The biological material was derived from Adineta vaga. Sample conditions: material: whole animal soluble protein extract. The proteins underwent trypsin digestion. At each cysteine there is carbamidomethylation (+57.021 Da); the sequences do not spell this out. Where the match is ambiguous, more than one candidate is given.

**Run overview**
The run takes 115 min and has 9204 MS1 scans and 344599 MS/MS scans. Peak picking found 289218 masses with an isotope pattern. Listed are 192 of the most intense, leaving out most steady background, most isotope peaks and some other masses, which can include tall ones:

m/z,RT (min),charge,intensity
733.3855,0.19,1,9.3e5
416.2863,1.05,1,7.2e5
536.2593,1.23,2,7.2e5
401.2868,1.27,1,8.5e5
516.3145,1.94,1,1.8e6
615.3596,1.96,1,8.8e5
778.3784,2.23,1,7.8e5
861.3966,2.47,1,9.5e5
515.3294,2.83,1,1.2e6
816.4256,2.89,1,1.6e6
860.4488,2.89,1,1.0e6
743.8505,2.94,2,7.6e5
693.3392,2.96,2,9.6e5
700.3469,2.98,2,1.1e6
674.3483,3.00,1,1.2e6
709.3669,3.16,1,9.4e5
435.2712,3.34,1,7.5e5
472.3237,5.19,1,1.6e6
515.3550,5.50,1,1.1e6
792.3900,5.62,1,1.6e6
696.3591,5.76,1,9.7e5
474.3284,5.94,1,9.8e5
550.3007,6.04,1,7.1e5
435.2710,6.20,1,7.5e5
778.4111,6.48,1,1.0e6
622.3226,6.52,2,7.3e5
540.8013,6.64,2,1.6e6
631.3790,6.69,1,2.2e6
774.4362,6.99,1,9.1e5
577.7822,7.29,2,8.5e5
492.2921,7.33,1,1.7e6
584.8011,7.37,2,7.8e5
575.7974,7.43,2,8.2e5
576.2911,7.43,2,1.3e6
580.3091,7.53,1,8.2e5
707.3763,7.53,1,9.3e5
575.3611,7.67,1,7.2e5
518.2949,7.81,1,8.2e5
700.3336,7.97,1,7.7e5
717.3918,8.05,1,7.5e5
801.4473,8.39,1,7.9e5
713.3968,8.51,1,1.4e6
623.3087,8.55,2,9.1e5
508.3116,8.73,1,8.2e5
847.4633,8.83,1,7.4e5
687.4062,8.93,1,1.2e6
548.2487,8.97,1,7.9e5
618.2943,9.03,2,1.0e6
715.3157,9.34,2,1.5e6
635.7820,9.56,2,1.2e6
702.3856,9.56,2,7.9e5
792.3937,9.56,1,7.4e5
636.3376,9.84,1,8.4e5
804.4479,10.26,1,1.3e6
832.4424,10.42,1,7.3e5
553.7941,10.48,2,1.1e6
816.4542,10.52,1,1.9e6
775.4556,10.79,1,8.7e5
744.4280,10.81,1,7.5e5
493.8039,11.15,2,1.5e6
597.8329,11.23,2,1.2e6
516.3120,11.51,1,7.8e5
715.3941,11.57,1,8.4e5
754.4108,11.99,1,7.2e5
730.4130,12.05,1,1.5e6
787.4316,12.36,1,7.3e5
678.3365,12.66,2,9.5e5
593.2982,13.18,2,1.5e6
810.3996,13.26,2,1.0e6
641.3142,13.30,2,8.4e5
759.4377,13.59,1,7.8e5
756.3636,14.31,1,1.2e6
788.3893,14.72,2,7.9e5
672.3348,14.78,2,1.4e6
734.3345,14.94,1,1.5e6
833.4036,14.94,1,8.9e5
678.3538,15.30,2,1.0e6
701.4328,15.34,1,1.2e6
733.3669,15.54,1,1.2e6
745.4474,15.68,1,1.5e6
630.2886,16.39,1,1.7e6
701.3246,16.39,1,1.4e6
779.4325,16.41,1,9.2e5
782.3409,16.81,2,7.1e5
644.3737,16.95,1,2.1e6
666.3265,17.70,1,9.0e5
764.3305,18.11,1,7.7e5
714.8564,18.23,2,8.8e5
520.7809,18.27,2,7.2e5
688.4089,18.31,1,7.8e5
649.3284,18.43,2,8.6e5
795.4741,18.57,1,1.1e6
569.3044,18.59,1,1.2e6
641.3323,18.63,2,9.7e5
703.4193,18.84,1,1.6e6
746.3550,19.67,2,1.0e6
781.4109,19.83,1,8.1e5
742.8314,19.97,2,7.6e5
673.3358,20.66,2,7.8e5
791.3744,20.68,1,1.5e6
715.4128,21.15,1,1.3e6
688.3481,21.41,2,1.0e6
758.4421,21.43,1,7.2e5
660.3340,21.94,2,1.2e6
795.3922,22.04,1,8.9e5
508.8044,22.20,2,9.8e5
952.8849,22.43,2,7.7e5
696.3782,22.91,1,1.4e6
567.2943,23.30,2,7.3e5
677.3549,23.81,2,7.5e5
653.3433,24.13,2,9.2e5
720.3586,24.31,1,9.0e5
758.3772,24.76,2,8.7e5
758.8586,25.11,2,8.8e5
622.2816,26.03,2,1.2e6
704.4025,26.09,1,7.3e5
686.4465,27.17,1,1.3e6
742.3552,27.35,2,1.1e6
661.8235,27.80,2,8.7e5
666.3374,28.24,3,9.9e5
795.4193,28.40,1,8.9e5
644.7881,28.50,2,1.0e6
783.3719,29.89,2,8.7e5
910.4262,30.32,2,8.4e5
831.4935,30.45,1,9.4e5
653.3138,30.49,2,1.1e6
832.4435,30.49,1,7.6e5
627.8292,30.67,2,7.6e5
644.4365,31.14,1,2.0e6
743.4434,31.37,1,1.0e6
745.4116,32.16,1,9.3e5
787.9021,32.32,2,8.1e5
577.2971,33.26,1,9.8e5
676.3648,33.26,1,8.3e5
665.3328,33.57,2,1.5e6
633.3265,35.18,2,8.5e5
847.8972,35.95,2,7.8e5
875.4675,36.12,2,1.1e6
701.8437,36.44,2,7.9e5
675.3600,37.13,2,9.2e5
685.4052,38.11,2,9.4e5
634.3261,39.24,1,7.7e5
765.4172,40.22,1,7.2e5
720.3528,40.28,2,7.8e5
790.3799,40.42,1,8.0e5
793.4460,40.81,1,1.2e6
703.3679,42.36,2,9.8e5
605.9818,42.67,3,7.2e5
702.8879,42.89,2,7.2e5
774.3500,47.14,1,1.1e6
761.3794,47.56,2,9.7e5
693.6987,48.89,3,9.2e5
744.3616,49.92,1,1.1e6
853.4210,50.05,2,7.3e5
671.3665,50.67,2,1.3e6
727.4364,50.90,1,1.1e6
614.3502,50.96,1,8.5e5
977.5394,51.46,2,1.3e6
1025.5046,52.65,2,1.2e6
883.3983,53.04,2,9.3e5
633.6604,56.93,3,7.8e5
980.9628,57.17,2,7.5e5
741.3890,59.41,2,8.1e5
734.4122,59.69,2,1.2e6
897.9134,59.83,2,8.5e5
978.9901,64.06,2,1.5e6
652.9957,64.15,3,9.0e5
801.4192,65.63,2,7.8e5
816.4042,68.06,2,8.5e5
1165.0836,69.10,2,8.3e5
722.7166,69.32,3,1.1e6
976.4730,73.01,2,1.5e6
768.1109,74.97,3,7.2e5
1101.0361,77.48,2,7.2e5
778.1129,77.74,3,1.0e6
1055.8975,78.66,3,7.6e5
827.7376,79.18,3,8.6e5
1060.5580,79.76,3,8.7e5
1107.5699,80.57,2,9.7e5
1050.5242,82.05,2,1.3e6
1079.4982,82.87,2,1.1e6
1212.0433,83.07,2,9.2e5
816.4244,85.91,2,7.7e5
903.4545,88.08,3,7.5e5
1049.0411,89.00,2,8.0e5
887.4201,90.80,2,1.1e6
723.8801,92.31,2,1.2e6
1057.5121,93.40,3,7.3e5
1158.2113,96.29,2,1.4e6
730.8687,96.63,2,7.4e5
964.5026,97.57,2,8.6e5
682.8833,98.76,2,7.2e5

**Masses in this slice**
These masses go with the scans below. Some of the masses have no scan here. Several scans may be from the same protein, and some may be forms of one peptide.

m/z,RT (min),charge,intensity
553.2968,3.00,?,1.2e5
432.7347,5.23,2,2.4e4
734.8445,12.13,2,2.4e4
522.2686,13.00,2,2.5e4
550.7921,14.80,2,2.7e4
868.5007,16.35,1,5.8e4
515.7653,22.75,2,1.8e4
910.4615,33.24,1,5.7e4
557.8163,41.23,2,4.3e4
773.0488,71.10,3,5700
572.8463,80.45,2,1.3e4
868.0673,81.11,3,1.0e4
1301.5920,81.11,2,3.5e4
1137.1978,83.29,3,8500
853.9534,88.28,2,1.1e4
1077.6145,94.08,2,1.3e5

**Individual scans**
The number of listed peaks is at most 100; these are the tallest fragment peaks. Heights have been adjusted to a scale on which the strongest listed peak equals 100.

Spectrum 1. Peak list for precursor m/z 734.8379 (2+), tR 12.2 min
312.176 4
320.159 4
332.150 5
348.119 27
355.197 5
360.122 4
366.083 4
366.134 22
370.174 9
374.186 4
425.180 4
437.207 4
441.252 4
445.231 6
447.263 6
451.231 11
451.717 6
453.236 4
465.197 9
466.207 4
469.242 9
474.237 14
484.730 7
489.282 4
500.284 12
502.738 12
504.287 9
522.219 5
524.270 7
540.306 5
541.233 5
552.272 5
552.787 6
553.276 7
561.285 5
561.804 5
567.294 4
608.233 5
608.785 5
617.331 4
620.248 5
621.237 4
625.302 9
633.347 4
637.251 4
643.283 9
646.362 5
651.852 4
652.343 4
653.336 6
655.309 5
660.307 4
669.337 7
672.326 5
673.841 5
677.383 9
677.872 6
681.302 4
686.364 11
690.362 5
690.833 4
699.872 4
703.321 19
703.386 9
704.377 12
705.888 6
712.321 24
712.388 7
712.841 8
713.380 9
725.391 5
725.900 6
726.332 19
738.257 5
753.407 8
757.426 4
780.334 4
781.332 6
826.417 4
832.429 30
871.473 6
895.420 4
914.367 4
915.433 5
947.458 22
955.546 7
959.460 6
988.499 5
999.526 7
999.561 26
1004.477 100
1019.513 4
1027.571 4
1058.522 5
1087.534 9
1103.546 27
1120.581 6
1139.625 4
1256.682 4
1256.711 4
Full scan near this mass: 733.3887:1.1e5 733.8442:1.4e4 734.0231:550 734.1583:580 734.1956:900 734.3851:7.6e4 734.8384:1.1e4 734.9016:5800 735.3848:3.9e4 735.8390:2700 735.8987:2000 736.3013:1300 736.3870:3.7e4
Proposed sequence: no peptide assigned

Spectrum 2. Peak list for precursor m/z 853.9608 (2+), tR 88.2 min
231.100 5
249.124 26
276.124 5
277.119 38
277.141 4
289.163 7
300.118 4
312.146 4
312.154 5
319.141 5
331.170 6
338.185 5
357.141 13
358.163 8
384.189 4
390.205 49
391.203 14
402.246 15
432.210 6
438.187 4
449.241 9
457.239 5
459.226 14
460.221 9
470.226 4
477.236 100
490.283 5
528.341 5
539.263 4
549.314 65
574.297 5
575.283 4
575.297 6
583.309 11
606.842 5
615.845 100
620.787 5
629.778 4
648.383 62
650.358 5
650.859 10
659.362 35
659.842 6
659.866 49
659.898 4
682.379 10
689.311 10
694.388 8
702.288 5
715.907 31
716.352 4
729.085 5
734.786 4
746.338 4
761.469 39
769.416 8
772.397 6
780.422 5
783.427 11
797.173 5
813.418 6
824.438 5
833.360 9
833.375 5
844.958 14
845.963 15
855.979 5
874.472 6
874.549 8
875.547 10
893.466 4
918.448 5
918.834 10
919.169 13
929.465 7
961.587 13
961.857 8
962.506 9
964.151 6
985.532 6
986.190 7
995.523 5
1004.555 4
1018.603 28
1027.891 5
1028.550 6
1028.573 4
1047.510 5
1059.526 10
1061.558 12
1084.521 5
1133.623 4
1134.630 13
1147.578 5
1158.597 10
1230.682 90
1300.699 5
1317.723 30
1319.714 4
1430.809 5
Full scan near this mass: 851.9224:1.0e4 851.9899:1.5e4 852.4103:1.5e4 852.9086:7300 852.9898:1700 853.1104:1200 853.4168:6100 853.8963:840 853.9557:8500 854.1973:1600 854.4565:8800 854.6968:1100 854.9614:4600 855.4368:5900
Proposed sequence: FELSPDGSLIVFINR
Confidence: confident
Peak identities:
- a2, 249.124
- b2, 277.119
- y2, 289.163
- SPD internal, 300.118
- SPDG internal, 357.141
- b3, 390.205
- y3, 402.246
- a4, 449.241
- b4-H2O, 459.226
- PDGSL internal, 470.226
- b4, 477.236
- y4, 549.314
- b5, 574.297
- PDGSLI internal, 583.309
- y11-H2O(2+), 606.842
- y11(2+), 615.845
- y5, 648.383
- y12-H2O(2+), 650.358
- y12-NH3(2+), 650.859
- y12(2+), 659.362
- y12(2+) isotope, 659.866
- b6, 689.311
- y13(2+), 715.907
- b7, 746.338
- y6, 761.469
- y14(2+), 780.422
- b8, 833.375
- parent-H2O(2+), 844.958
- y7, 874.549
- y8, 961.587
- y9, 1018.603
- b10, 1059.526
- y10, 1133.623
- b11, 1158.597
- y11, 1230.682
- y12-NH3, 1300.699
- y12, 1317.723
- y13, 1430.809

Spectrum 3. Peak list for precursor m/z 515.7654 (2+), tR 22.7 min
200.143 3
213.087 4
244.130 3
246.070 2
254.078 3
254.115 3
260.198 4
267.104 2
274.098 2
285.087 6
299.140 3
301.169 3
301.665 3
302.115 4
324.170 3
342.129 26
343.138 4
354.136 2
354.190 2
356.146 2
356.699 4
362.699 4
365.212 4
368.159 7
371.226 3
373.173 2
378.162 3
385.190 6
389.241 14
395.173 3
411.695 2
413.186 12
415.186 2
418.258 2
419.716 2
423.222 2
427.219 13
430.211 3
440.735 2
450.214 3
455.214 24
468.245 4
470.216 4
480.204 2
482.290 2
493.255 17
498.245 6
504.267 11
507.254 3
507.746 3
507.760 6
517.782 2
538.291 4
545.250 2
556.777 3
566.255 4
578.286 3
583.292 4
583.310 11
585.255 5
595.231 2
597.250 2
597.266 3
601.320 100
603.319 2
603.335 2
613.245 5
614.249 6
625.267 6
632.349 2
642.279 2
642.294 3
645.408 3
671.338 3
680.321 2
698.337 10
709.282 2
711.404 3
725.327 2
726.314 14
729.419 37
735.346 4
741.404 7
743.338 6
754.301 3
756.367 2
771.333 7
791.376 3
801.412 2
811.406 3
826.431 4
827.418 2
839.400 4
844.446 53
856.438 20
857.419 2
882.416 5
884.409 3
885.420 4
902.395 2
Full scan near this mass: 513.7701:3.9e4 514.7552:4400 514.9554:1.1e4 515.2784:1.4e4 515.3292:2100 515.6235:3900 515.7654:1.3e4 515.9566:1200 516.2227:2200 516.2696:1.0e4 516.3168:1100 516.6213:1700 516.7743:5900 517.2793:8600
Proposed sequence: WDKPDELK
Confidence: confident
Peak identities:
- PD internal, 213.087
- DK internal, 244.130
- y2, 260.198
- y5(2+), 301.169
- b2, 302.115
- PDE internal, 342.129
- y6-NH3(2+), 356.699
- y6(2+), 365.212
- y3-H2O, 371.226
- y3, 389.241
- b3-NH3, 413.186
- b3, 430.211
- PDEL internal, 455.214
- y4, 504.267
- parent-NH3(2+), 507.254
- y5-H2O, 583.310
- y5, 601.320
- b5-NH3, 625.267
- b5, 642.294
- y6-H2O, 711.404
- y6, 729.419
- a6, 743.338
- b6-NH3, 754.301
- b6, 771.333
- y7-H2O, 826.431
- y7-NH3, 827.418
- y7, 844.446
- b7, 884.409

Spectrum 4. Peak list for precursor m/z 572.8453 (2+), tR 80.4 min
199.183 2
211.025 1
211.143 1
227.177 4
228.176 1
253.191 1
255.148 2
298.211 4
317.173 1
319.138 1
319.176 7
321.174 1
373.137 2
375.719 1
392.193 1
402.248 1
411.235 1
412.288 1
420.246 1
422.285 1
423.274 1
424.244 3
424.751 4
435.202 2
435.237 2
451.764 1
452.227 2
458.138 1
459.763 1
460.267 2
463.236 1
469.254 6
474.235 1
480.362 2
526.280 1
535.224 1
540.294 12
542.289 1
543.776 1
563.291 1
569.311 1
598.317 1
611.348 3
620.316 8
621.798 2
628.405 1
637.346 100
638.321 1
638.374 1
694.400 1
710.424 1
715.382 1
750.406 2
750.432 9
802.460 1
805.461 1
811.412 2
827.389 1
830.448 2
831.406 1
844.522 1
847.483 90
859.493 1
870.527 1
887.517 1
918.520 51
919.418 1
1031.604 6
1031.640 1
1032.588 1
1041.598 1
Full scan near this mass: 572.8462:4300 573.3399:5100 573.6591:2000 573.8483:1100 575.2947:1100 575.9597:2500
Proposed sequence: ILAPIPAFFR
Confidence: confident
Peak identities:
- a2, 199.183
- PI internal, 211.143
- b2, 227.177
- b3, 298.211
- y5(2+), 319.176
- y6(2+), 375.719
- y7(2+), 424.244
- y3-NH3, 452.227
- y8(2+), 459.763
- PAFF internal, 463.236
- y3, 469.254
- y4, 540.294
- y5-NH3, 620.316
- y5, 637.346
- y6, 750.432
- y7-NH3, 830.448
- y7, 847.483
- y8, 918.520
- y9, 1031.604

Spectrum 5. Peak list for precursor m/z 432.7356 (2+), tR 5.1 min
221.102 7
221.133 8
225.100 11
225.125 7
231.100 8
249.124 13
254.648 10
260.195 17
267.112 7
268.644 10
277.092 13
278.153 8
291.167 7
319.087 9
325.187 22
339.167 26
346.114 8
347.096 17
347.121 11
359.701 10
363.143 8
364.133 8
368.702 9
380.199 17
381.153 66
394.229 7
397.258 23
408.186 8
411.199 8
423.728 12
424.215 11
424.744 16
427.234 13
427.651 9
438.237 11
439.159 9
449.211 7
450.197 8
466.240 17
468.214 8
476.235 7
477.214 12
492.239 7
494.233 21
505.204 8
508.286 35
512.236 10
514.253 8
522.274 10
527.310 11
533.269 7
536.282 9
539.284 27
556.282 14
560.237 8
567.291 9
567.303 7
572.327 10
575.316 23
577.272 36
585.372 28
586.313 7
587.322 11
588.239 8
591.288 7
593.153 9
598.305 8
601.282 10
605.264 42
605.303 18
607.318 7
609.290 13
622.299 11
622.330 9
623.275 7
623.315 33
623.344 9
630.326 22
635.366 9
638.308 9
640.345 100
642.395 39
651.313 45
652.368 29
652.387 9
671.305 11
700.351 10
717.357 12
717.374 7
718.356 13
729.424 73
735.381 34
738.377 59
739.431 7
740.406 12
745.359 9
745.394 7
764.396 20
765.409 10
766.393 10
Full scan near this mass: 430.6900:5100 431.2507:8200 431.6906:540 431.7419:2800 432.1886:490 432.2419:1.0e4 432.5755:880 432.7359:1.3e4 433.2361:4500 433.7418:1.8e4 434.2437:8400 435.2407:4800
Proposed sequence: [Glu->pyro-Glu]-EINEHIK
Confidence: unlikely
Alternatives: [Glu->pyro-Glu]-EINEHLK - unlikely
Peak identities for the first candidate:
- b2, 225.125
- y4-H2O(2+), 254.648
- y2, 260.195
- b3, 339.167
- NEH-H2O internal, 363.143
- y6-NH3(2+), 368.702
- NEH internal, 381.153
- y3, 397.258
- parent-H2O(2+), 423.728
- parent-NH3(2+), 424.215
- b4-H2O, 450.197
- b4, 468.214
- y4-H2O, 508.286
- a5, 577.272
- b5-NH3, 588.239
- b5, 605.264
- y5-H2O, 622.330
- y5-NH3, 623.315
- y5, 640.345
- b6-H2O, 700.351
- b6, 718.356

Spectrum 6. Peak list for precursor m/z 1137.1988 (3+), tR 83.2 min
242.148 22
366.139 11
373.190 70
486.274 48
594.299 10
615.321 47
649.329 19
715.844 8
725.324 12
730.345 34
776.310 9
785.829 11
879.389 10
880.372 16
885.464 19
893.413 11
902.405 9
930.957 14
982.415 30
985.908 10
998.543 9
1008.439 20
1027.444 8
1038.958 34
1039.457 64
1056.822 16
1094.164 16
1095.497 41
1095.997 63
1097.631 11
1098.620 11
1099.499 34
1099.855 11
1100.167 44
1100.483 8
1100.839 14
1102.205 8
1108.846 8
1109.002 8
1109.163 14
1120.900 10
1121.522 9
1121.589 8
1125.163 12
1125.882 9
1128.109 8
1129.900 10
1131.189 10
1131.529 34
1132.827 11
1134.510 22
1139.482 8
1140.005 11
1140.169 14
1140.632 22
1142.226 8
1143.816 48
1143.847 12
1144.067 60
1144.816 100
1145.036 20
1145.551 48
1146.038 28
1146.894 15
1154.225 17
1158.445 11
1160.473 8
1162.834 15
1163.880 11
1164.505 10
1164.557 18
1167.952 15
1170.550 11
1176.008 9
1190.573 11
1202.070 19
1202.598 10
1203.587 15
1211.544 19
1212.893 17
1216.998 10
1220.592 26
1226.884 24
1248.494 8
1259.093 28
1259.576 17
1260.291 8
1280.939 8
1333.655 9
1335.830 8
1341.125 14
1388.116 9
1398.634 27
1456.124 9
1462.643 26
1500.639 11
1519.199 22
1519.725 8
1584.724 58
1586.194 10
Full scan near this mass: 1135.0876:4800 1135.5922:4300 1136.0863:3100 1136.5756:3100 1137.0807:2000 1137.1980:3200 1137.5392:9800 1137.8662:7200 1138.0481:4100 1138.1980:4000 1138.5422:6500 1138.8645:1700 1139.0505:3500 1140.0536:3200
Proposed sequence: MQILEDYDLVILCDDSGSMNTPIHGTTTNR
Confidence: probable
Peak identities:
- b3, 373.190
- b4, 486.274
- b5, 615.321
- y6, 649.329
- b6, 730.345
- b7, 893.413
- y17(2+), 902.405
- y18(2+), 982.415
- b8, 1008.439
- y19(2+), 1038.958
- y19(2+) isotope, 1039.457
- y20(2+), 1095.497
- y20(2+) isotope, 1095.997
- b9, 1121.522
- parent-H2O(3+), 1131.189
- parent-NH3(3+), 1131.529
- y21(2+), 1145.036
- b10, 1220.592
- y23(2+), 1259.093
- b11, 1333.655
- y26(2+), 1462.643
- y27(2+), 1519.199

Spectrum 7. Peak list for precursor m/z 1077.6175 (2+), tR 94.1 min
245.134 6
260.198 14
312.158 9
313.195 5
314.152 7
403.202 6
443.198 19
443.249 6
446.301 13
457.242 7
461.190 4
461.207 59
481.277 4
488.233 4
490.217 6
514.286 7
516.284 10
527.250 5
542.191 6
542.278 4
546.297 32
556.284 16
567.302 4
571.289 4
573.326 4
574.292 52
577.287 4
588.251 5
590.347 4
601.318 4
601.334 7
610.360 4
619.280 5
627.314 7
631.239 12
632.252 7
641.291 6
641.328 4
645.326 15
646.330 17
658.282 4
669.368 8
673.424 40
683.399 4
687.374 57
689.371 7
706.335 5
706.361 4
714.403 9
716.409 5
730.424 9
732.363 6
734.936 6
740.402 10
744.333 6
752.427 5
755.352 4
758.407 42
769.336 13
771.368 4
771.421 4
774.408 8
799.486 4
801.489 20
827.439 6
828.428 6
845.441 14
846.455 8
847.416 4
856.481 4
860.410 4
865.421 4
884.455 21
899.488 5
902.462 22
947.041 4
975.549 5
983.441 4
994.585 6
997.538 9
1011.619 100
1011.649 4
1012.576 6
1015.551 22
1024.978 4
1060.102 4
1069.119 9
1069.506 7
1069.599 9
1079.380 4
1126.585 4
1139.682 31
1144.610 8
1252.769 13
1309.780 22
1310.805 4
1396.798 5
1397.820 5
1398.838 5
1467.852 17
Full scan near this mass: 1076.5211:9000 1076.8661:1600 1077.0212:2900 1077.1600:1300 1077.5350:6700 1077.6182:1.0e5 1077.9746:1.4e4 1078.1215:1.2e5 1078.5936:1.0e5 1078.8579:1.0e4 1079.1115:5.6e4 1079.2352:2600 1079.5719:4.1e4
Proposed sequence: MISEIIASGIQPLQNLSVLK
Confidence: confident
Peak identities:
- b2, 245.134
- y2, 260.198
- b3-H2O, 314.152
- b4-H2O, 443.198
- ISEI internal, 443.249
- y4, 446.301
- b4, 461.207
- a5, 546.297
- b5-H2O, 556.284
- b5, 574.292
- b6-H2O, 669.368
- y6, 673.424
- b6, 687.374
- b7-H2O, 740.402
- b7, 758.407
- y7, 801.489
- b8-H2O, 827.439
- b8, 845.441
- b9-H2O, 884.455
- b9, 902.462
- y18-NH3(2+), 947.041
- y9-NH3, 994.585
- b10-H2O, 997.538
- y9, 1011.619
- b10, 1015.551
- parent-NH3(2+), 1069.119
- b11-NH3, 1126.585
- y10, 1139.682
- y11, 1252.769
- y12, 1309.780
- y13, 1396.798
- y14, 1467.852

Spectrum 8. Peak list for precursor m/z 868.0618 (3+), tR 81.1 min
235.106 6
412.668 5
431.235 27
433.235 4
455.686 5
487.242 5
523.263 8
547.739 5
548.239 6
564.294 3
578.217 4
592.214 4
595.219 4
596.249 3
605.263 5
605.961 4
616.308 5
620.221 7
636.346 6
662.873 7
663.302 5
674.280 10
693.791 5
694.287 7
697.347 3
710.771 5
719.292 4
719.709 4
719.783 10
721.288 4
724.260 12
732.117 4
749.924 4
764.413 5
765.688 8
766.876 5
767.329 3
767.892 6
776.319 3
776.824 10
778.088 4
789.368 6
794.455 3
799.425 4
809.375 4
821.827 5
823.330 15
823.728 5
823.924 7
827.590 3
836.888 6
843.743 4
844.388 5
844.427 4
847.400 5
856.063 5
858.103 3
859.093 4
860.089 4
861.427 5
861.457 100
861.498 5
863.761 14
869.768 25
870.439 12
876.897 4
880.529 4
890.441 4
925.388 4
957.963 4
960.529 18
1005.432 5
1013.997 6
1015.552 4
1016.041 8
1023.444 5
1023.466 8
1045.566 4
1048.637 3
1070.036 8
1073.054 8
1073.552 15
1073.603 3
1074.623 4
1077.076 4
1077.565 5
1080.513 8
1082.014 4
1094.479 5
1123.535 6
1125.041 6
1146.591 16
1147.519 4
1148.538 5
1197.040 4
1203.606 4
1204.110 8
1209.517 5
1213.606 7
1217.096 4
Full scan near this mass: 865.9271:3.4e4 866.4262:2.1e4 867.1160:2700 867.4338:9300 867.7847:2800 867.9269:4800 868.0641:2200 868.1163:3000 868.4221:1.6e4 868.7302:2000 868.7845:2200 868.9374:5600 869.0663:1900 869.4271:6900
Proposed sequence: YCVGDEVSLADCCLVPQLYNAR
Confidence: probable
Peak identities:
- y7(2+), 431.235
- y4, 523.263
- b5, 595.219
- PQLYN internal, 616.308
- y5, 636.346
- y11(2+), 697.347
- b6, 724.260
- y6, 764.413
- b7, 823.330
- y7-NH3, 844.427
- y7, 861.457
- y15(2+), 890.441
- y8, 960.529
- b9-H2O, 1005.432
- b9, 1023.444
- y9, 1073.603
- y19-NH3(2+), 1082.014
- b10, 1094.479
- b11, 1209.517

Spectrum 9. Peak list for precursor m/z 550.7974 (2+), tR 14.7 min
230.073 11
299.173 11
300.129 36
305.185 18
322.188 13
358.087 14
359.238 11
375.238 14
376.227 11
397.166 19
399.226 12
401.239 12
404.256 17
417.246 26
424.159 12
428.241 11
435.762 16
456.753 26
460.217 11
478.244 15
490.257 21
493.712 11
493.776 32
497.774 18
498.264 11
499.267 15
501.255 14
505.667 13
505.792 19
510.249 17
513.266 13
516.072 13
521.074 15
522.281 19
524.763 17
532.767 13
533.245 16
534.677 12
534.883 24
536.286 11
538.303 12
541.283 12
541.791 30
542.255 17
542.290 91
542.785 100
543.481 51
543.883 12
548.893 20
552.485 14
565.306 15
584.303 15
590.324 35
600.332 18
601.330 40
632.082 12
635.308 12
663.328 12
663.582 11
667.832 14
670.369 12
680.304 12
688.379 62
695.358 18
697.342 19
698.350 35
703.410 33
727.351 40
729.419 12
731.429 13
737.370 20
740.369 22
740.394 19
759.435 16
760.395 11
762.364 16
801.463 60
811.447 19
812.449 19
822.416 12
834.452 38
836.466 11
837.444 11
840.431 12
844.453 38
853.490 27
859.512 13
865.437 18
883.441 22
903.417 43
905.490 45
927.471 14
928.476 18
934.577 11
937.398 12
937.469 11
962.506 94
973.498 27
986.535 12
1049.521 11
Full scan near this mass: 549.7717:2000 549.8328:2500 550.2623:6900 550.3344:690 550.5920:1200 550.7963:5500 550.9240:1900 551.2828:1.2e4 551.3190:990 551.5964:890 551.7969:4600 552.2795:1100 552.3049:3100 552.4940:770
Proposed sequence: NGQLHFVSAK
Confidence: likely
Peak identities:
- GQL internal, 299.173
- b3, 300.129
- y3, 305.185
- y7(2+), 401.239
- y4, 404.256
- y8-NH3(2+), 456.753
- y9(2+), 493.776
- b5-NH3, 533.245
- parent-H2O(2+), 541.791
- parent-NH3(2+), 542.290
- y6-H2O, 670.369
- b6-NH3, 680.304
- y6, 688.379
- b6, 697.342
- y7, 801.463
- b8-H2O, 865.437
- b8, 883.441
- b9-NH3, 937.469
- y9, 986.535
Further peaks fit a co-eluting peptide: HGAMLINTSR, charge 2, m/z 550.29; its peaks: b4 397.166, b5 510.249, y5 590.324, y6 703.410, y7 834.452, y8 905.490, y9 962.506

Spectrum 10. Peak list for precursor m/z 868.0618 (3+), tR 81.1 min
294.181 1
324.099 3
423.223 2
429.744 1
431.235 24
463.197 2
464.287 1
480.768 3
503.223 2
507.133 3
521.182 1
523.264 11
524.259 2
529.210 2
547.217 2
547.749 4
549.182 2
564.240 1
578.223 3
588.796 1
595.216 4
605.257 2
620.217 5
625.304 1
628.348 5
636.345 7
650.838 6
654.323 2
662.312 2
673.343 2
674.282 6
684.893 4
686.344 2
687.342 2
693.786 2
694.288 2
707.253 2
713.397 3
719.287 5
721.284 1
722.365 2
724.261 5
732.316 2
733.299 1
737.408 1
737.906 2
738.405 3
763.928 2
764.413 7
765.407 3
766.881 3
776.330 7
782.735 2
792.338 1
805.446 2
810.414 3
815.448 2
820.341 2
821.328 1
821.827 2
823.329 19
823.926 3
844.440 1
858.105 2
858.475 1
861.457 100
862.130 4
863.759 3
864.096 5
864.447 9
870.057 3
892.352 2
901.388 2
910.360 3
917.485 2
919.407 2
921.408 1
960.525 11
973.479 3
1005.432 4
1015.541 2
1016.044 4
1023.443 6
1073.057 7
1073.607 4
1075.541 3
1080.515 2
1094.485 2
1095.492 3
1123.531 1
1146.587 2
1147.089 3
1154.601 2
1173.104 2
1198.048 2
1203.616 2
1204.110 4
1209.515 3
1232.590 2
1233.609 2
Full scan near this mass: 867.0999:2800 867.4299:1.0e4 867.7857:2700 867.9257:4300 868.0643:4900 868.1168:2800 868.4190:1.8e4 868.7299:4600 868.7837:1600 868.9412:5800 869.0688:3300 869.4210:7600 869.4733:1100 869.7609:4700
Same precursor as scan 8 and at about the same time. The peaks in common include that scan's b11, y4, y5, y6, y7, y7(2+), y8 and y9.
Proposed sequence: YCVGDEVSLADCCLVPQLYNAR
Confidence: probable
Peak identities:
- b2, 324.099
- y7(2+), 431.235
- y8(2+), 480.768
- ADCC internal, 507.133
- y4, 523.264
- DCCL internal, 549.182
- b5, 595.216
- y5, 636.345
- PQLYNA internal, 687.342
- b6, 724.261
- y6, 764.413
- b7, 823.329
- y7-NH3, 844.440
- y7, 861.457
- b8-H2O, 892.352
- b8, 910.360
- y8, 960.525
- b9-H2O, 1005.432
- b9, 1023.443
- y9, 1073.607
- b10, 1094.485
- b10 isotope, 1095.492
- b11, 1209.515

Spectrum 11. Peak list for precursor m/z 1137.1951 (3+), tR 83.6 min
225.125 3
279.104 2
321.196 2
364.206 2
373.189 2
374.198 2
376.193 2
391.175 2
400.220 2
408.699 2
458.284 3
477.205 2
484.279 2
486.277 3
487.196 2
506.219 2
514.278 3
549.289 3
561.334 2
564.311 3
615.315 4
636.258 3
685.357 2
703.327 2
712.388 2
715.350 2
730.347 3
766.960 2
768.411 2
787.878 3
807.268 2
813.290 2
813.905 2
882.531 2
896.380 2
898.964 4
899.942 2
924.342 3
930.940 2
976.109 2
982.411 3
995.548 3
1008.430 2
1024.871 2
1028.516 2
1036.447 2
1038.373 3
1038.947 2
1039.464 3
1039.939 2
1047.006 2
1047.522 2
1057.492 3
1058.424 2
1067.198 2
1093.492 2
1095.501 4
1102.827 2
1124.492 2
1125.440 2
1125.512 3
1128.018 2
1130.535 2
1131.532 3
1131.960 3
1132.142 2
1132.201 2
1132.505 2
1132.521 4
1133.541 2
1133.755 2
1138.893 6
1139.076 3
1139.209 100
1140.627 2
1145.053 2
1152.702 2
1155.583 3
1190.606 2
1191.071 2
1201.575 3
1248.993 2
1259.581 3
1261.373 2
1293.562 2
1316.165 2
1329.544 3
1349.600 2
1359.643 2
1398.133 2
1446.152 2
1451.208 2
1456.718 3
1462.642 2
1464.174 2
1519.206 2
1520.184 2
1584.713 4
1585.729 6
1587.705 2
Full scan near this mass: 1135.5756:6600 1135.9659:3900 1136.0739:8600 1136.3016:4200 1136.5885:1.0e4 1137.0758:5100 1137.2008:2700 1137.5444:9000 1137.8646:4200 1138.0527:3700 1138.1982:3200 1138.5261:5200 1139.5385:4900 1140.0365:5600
Same precursor as scan 6 and at about the same time. Recurring here: that scan's b6, b8, y18(2+), y19(2+), y20(2+), y21(2+), y26(2+) and y27(2+).
Proposed sequence: MQILEDYDLVILCDDSGSMNTPIHGTTTNR
Confidence: probable
Peak identities:
- b3, 373.189
- b4, 486.277
- y10(2+), 549.289
- b5, 615.315
- y13(2+), 715.350
- b6, 730.347
- y18(2+), 982.411
- b8, 1008.430
- y19(2+), 1038.947
- y20(2+), 1095.501
- parent-NH3(3+), 1131.532
- y21(2+), 1145.053
- y22(2+), 1201.575
- y25(2+), 1398.133
- y26(2+), 1462.642
- y27(2+), 1519.206

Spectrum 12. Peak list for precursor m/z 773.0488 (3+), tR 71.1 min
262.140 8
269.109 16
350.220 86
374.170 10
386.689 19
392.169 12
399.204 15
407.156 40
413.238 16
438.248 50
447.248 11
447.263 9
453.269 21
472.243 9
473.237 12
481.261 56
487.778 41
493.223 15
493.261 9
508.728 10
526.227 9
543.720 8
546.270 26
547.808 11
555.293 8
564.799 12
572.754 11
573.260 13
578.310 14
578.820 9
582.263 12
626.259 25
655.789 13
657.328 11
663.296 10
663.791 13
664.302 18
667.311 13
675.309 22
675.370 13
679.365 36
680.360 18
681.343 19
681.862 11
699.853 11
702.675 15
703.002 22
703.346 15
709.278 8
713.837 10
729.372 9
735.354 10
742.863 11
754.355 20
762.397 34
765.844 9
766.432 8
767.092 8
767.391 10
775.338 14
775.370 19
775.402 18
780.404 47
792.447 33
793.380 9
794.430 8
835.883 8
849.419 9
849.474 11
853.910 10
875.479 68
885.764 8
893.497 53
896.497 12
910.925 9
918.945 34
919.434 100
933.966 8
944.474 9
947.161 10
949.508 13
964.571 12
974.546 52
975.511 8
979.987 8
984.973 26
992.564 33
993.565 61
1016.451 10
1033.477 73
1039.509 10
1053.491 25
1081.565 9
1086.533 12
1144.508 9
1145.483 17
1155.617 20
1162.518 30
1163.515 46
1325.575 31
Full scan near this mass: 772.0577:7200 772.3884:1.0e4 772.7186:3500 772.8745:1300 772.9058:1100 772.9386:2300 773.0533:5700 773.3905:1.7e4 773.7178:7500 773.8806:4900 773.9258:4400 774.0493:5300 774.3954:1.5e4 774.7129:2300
Proposed sequence: LVHMPTLTVYENFPEFHDK
Confidence: confident
Peak identities:
- y2, 262.140
- HM internal, 269.109
- b3, 350.220
- FPE internal, 374.170
- y6(2+), 386.689
- y3, 399.204
- YEN internal, 407.156
- PTLT internal, 413.238
- b8-H2O(2+), 438.248
- b8(2+), 447.248
- a4, 453.269
- b4, 481.261
- b9-H2O(2+), 487.778
- y8-NH3(2+), 508.728
- y4, 546.270
- y9-H2O(2+), 572.754
- y9-H2O(2+) isotope, 573.260
- b5, 578.310
- PEFHD internal, 626.259
- y10(2+), 663.296
- y10(2+) isotope, 663.791
- y5, 675.309
- PTLTVY internal, 675.370
- b6, 679.365
- b12(2+), 699.853
- y18(3+), 735.354
- y6-H2O, 754.355
- b7, 792.447
- b8-H2O, 875.479
- b8, 893.497
- y15(2+), 918.945
- y7, 919.434
- a9, 964.571
- b9-H2O, 974.546
- b9, 992.564
- y8-NH3, 1016.451
- y8, 1033.477
- y9-H2O, 1144.508
- y9-NH3, 1145.483
- b10, 1155.617
- y9, 1162.518
- y10, 1325.575

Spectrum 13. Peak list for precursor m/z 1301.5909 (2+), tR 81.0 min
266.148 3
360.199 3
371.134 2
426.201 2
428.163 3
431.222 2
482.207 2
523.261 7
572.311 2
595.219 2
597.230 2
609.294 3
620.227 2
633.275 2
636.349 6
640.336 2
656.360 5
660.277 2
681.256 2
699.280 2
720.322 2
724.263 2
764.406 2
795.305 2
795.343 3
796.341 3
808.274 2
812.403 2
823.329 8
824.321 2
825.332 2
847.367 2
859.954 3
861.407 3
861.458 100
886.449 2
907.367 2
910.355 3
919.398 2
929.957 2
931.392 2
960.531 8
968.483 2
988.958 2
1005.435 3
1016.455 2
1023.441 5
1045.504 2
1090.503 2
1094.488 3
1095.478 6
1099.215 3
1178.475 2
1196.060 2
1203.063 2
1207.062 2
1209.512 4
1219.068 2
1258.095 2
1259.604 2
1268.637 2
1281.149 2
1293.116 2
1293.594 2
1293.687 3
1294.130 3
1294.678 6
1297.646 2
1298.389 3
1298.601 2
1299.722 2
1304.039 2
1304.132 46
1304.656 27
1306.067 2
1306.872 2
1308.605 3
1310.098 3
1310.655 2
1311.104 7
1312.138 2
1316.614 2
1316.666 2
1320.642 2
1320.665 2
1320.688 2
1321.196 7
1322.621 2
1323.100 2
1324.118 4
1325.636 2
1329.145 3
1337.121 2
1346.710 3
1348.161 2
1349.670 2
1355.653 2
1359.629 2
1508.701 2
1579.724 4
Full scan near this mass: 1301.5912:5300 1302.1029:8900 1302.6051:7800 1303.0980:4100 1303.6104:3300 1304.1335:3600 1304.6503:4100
Same neutral mass as scan 8, at another charge and at about the same time. Shared peaks include that scan's b9, b10, b11, y4, y5, y6, y7 and y8.
Proposed sequence: YCVGDEVSLADCCLVPQLYNAR
Confidence: probable
Peak identities:
- y3, 360.199
- y4, 523.261
- b5, 595.219
- y5, 636.349
- b6, 724.263
- y6, 764.406
- b7, 823.329
- y7, 861.458
- b8, 910.355
- y8, 960.531
- b9-H2O, 1005.435
- b9, 1023.441
- y19(2+), 1090.503
- b10, 1094.488
- b11, 1209.512
- y12, 1508.701
- y13, 1579.724

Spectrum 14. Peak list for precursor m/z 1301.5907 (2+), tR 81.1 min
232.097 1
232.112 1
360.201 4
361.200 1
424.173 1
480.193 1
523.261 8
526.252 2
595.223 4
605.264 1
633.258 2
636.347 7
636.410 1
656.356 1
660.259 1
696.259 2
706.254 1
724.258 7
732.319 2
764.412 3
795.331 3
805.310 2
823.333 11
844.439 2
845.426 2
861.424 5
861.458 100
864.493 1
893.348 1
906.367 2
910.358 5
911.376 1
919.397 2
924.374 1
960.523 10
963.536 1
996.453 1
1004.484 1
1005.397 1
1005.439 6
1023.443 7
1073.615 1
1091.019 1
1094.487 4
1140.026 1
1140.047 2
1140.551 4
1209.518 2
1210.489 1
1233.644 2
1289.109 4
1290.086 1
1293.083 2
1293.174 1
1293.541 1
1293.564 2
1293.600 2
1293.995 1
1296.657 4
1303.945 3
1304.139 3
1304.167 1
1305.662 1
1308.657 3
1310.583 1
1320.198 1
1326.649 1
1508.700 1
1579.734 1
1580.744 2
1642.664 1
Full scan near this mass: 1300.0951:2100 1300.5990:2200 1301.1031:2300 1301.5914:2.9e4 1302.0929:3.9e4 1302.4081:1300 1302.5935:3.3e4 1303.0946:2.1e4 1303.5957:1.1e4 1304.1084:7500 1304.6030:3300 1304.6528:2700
The same precursor as scan 13 and at about the same time. Shared peaks include scan 13's y3, y4, y5, y6, y7, y8, y12 and y13.
Proposed sequence: YCVGDEVSLADCCLVPQLYNAR
Confidence: probable
Peak identities:
- y3, 360.201
- b4, 480.193
- y4, 523.261
- b5, 595.223
- y5, 636.347
- b6-H2O, 706.254
- b6, 724.258
- y6, 764.412
- a7, 795.331
- b7-H2O, 805.310
- b7, 823.333
- y7-NH3, 844.439
- y7, 861.458
- b8, 910.358
- y8, 960.523
- y17(2+), 1004.484
- b9-H2O, 1005.439
- b9, 1023.443
- y9, 1073.615
- b10, 1094.487
- y20(2+), 1140.047
- y20(2+) isotope, 1140.551
- b11, 1209.518
- y10, 1233.644
- parent-NH3(2+), 1293.083
- y12, 1508.700
- y13, 1579.734
- y13 isotope, 1580.744
- b14, 1642.664

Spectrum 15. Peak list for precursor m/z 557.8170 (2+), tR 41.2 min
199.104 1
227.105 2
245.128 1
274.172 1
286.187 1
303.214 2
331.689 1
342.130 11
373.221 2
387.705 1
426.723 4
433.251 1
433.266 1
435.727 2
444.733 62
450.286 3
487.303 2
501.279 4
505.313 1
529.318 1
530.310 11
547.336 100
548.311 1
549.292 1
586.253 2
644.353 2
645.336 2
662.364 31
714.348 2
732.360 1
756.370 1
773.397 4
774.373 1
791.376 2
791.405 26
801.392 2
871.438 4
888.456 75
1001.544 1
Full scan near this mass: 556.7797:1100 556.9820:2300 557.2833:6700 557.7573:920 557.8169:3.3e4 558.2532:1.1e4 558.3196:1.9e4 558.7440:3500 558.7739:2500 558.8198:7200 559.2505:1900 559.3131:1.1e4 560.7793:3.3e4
Proposed sequence: LLPEDPFKR
Confidence: confident
Peak identities:
- PE internal, 227.105
- PF internal, 245.128
- y4(2+), 274.172
- y2-NH3, 286.187
- y2, 303.214
- y5(2+), 331.689
- PED internal, 342.130
- y3-NH3, 433.251
- y7-H2O(2+), 435.727
- y7(2+), 444.733
- y3, 450.286
- y8(2+), 501.279
- y4-NH3, 530.310
- y4, 547.336
- PEDPF internal, 586.253
- y5-H2O, 644.353
- y5-NH3, 645.336
- y5, 662.364
- PEDPFK internal, 714.348
- y6-H2O, 773.397
- y6-NH3, 774.373
- y6, 791.405
- y7-NH3, 871.438
- y7, 888.456
- y8, 1001.544

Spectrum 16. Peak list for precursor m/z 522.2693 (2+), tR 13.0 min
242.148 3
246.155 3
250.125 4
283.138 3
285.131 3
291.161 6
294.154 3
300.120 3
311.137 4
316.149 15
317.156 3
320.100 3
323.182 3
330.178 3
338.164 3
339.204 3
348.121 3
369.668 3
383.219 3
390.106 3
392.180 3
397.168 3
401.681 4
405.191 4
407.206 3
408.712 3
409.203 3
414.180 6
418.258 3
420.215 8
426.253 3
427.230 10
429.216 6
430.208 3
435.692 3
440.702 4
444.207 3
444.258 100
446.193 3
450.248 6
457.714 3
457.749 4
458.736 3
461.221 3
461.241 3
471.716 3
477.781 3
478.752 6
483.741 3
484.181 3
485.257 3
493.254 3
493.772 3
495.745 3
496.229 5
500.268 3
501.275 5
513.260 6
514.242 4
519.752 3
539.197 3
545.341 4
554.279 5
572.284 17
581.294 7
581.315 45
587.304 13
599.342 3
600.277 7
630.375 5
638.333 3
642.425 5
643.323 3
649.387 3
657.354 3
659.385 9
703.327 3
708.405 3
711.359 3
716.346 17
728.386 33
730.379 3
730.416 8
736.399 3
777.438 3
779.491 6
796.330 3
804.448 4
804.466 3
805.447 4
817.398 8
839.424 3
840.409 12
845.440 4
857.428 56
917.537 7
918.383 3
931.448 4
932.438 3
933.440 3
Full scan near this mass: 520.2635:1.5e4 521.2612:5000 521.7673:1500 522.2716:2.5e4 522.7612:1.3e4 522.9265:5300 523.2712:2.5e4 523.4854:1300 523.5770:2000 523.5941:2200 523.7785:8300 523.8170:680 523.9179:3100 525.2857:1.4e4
Proposed sequence: SVEFHPTAR
Confidence: confident
Peak identities:
- y2, 246.155
- y5(2+), 291.161
- b3, 316.149
- y3-NH3, 330.178
- HPTA internal, 407.206
- EFH internal, 414.180
- y7-H2O(2+), 420.215
- y4-H2O, 426.253
- y4-NH3, 427.230
- y7(2+), 429.216
- y4, 444.258
- y8(2+), 478.752
- parent-H2O(2+), 513.260
- a5, 572.284
- y5, 581.315
- b5, 600.277
- y6-NH3, 711.359
- y6, 728.386
- y7-H2O, 839.424
- y7-NH3, 840.409
- y7, 857.428

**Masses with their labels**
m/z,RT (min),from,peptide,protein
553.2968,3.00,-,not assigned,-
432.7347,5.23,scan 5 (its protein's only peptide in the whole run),[Glu->pyro-Glu]-EINEHIK (only a guess),"Alkylglycerone-phosphate synthase (A0A818S7I1), if the peptide is right (rests on one peptide)"
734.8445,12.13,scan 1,not assigned,-
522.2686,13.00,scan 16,SVEFHPTAR,a variant or close relative of U3 small nucleolar RNA-associated protein 18-like protein (A0A815LWK3)
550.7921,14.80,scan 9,NGQLHFVSAK (uncertain),"U3 small nucleolar RNA-associated protein 18-like protein (A0A815LWK3), if the peptide is right"
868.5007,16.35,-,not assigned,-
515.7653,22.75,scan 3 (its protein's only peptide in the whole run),WDKPDELK,beta-mannosidase (A0A818G4H2) (rests on one peptide)
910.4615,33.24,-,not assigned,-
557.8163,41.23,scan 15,LLPEDPFKR,maleylacetoacetate isomerase (A0A814KZD9)
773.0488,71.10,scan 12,LVHMPTLTVYENFPEFHDK,U3 small nucleolar RNA-associated protein 18-like protein (A0A815LWK3)
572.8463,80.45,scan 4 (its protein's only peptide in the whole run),ILAPIPAFFR,Large ribosomal subunit protein uL14m (A0A813Y2V9) (rests on one peptide)
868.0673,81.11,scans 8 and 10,YCVGDEVSLADCCLVPQLYNAR,maleylacetoacetate isomerase (A0A814KZD9)
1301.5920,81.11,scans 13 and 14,YCVGDEVSLADCCLVPQLYNAR,maleylacetoacetate isomerase (A0A814KZD9)
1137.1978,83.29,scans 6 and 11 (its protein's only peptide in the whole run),MQILEDYDLVILCDDSGSMNTPIHGTTTNR,VWFA domain-containing protein (A0A814MEU5) (rests on one peptide)
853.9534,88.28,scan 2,FELSPDGSLIVFINR,U3 small nucleolar RNA-associated protein 18-like protein (A0A815LWK3)
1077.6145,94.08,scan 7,MISEIIASGIQPLQNLSVLK,maleylacetoacetate isomerase (A0A814KZD9)

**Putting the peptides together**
- Scans 2, 12 and 16: 3 peptides of U3 small nucleolar RNA-associated protein 18-like protein (EDS130_LOCUS36550, A0A815LWK3, Adineta ricciae) or of its close relatives. Scan 9 may belong here too.
- Scans 7, 8, 10, 13, 14 and 15: 3 peptides of maleylacetoacetate isomerase (EDS130_LOCUS17687, A0A814KZD9, Adineta ricciae). These scans cover residues 89-97, 102-121 and 154-175 of its 219 residues.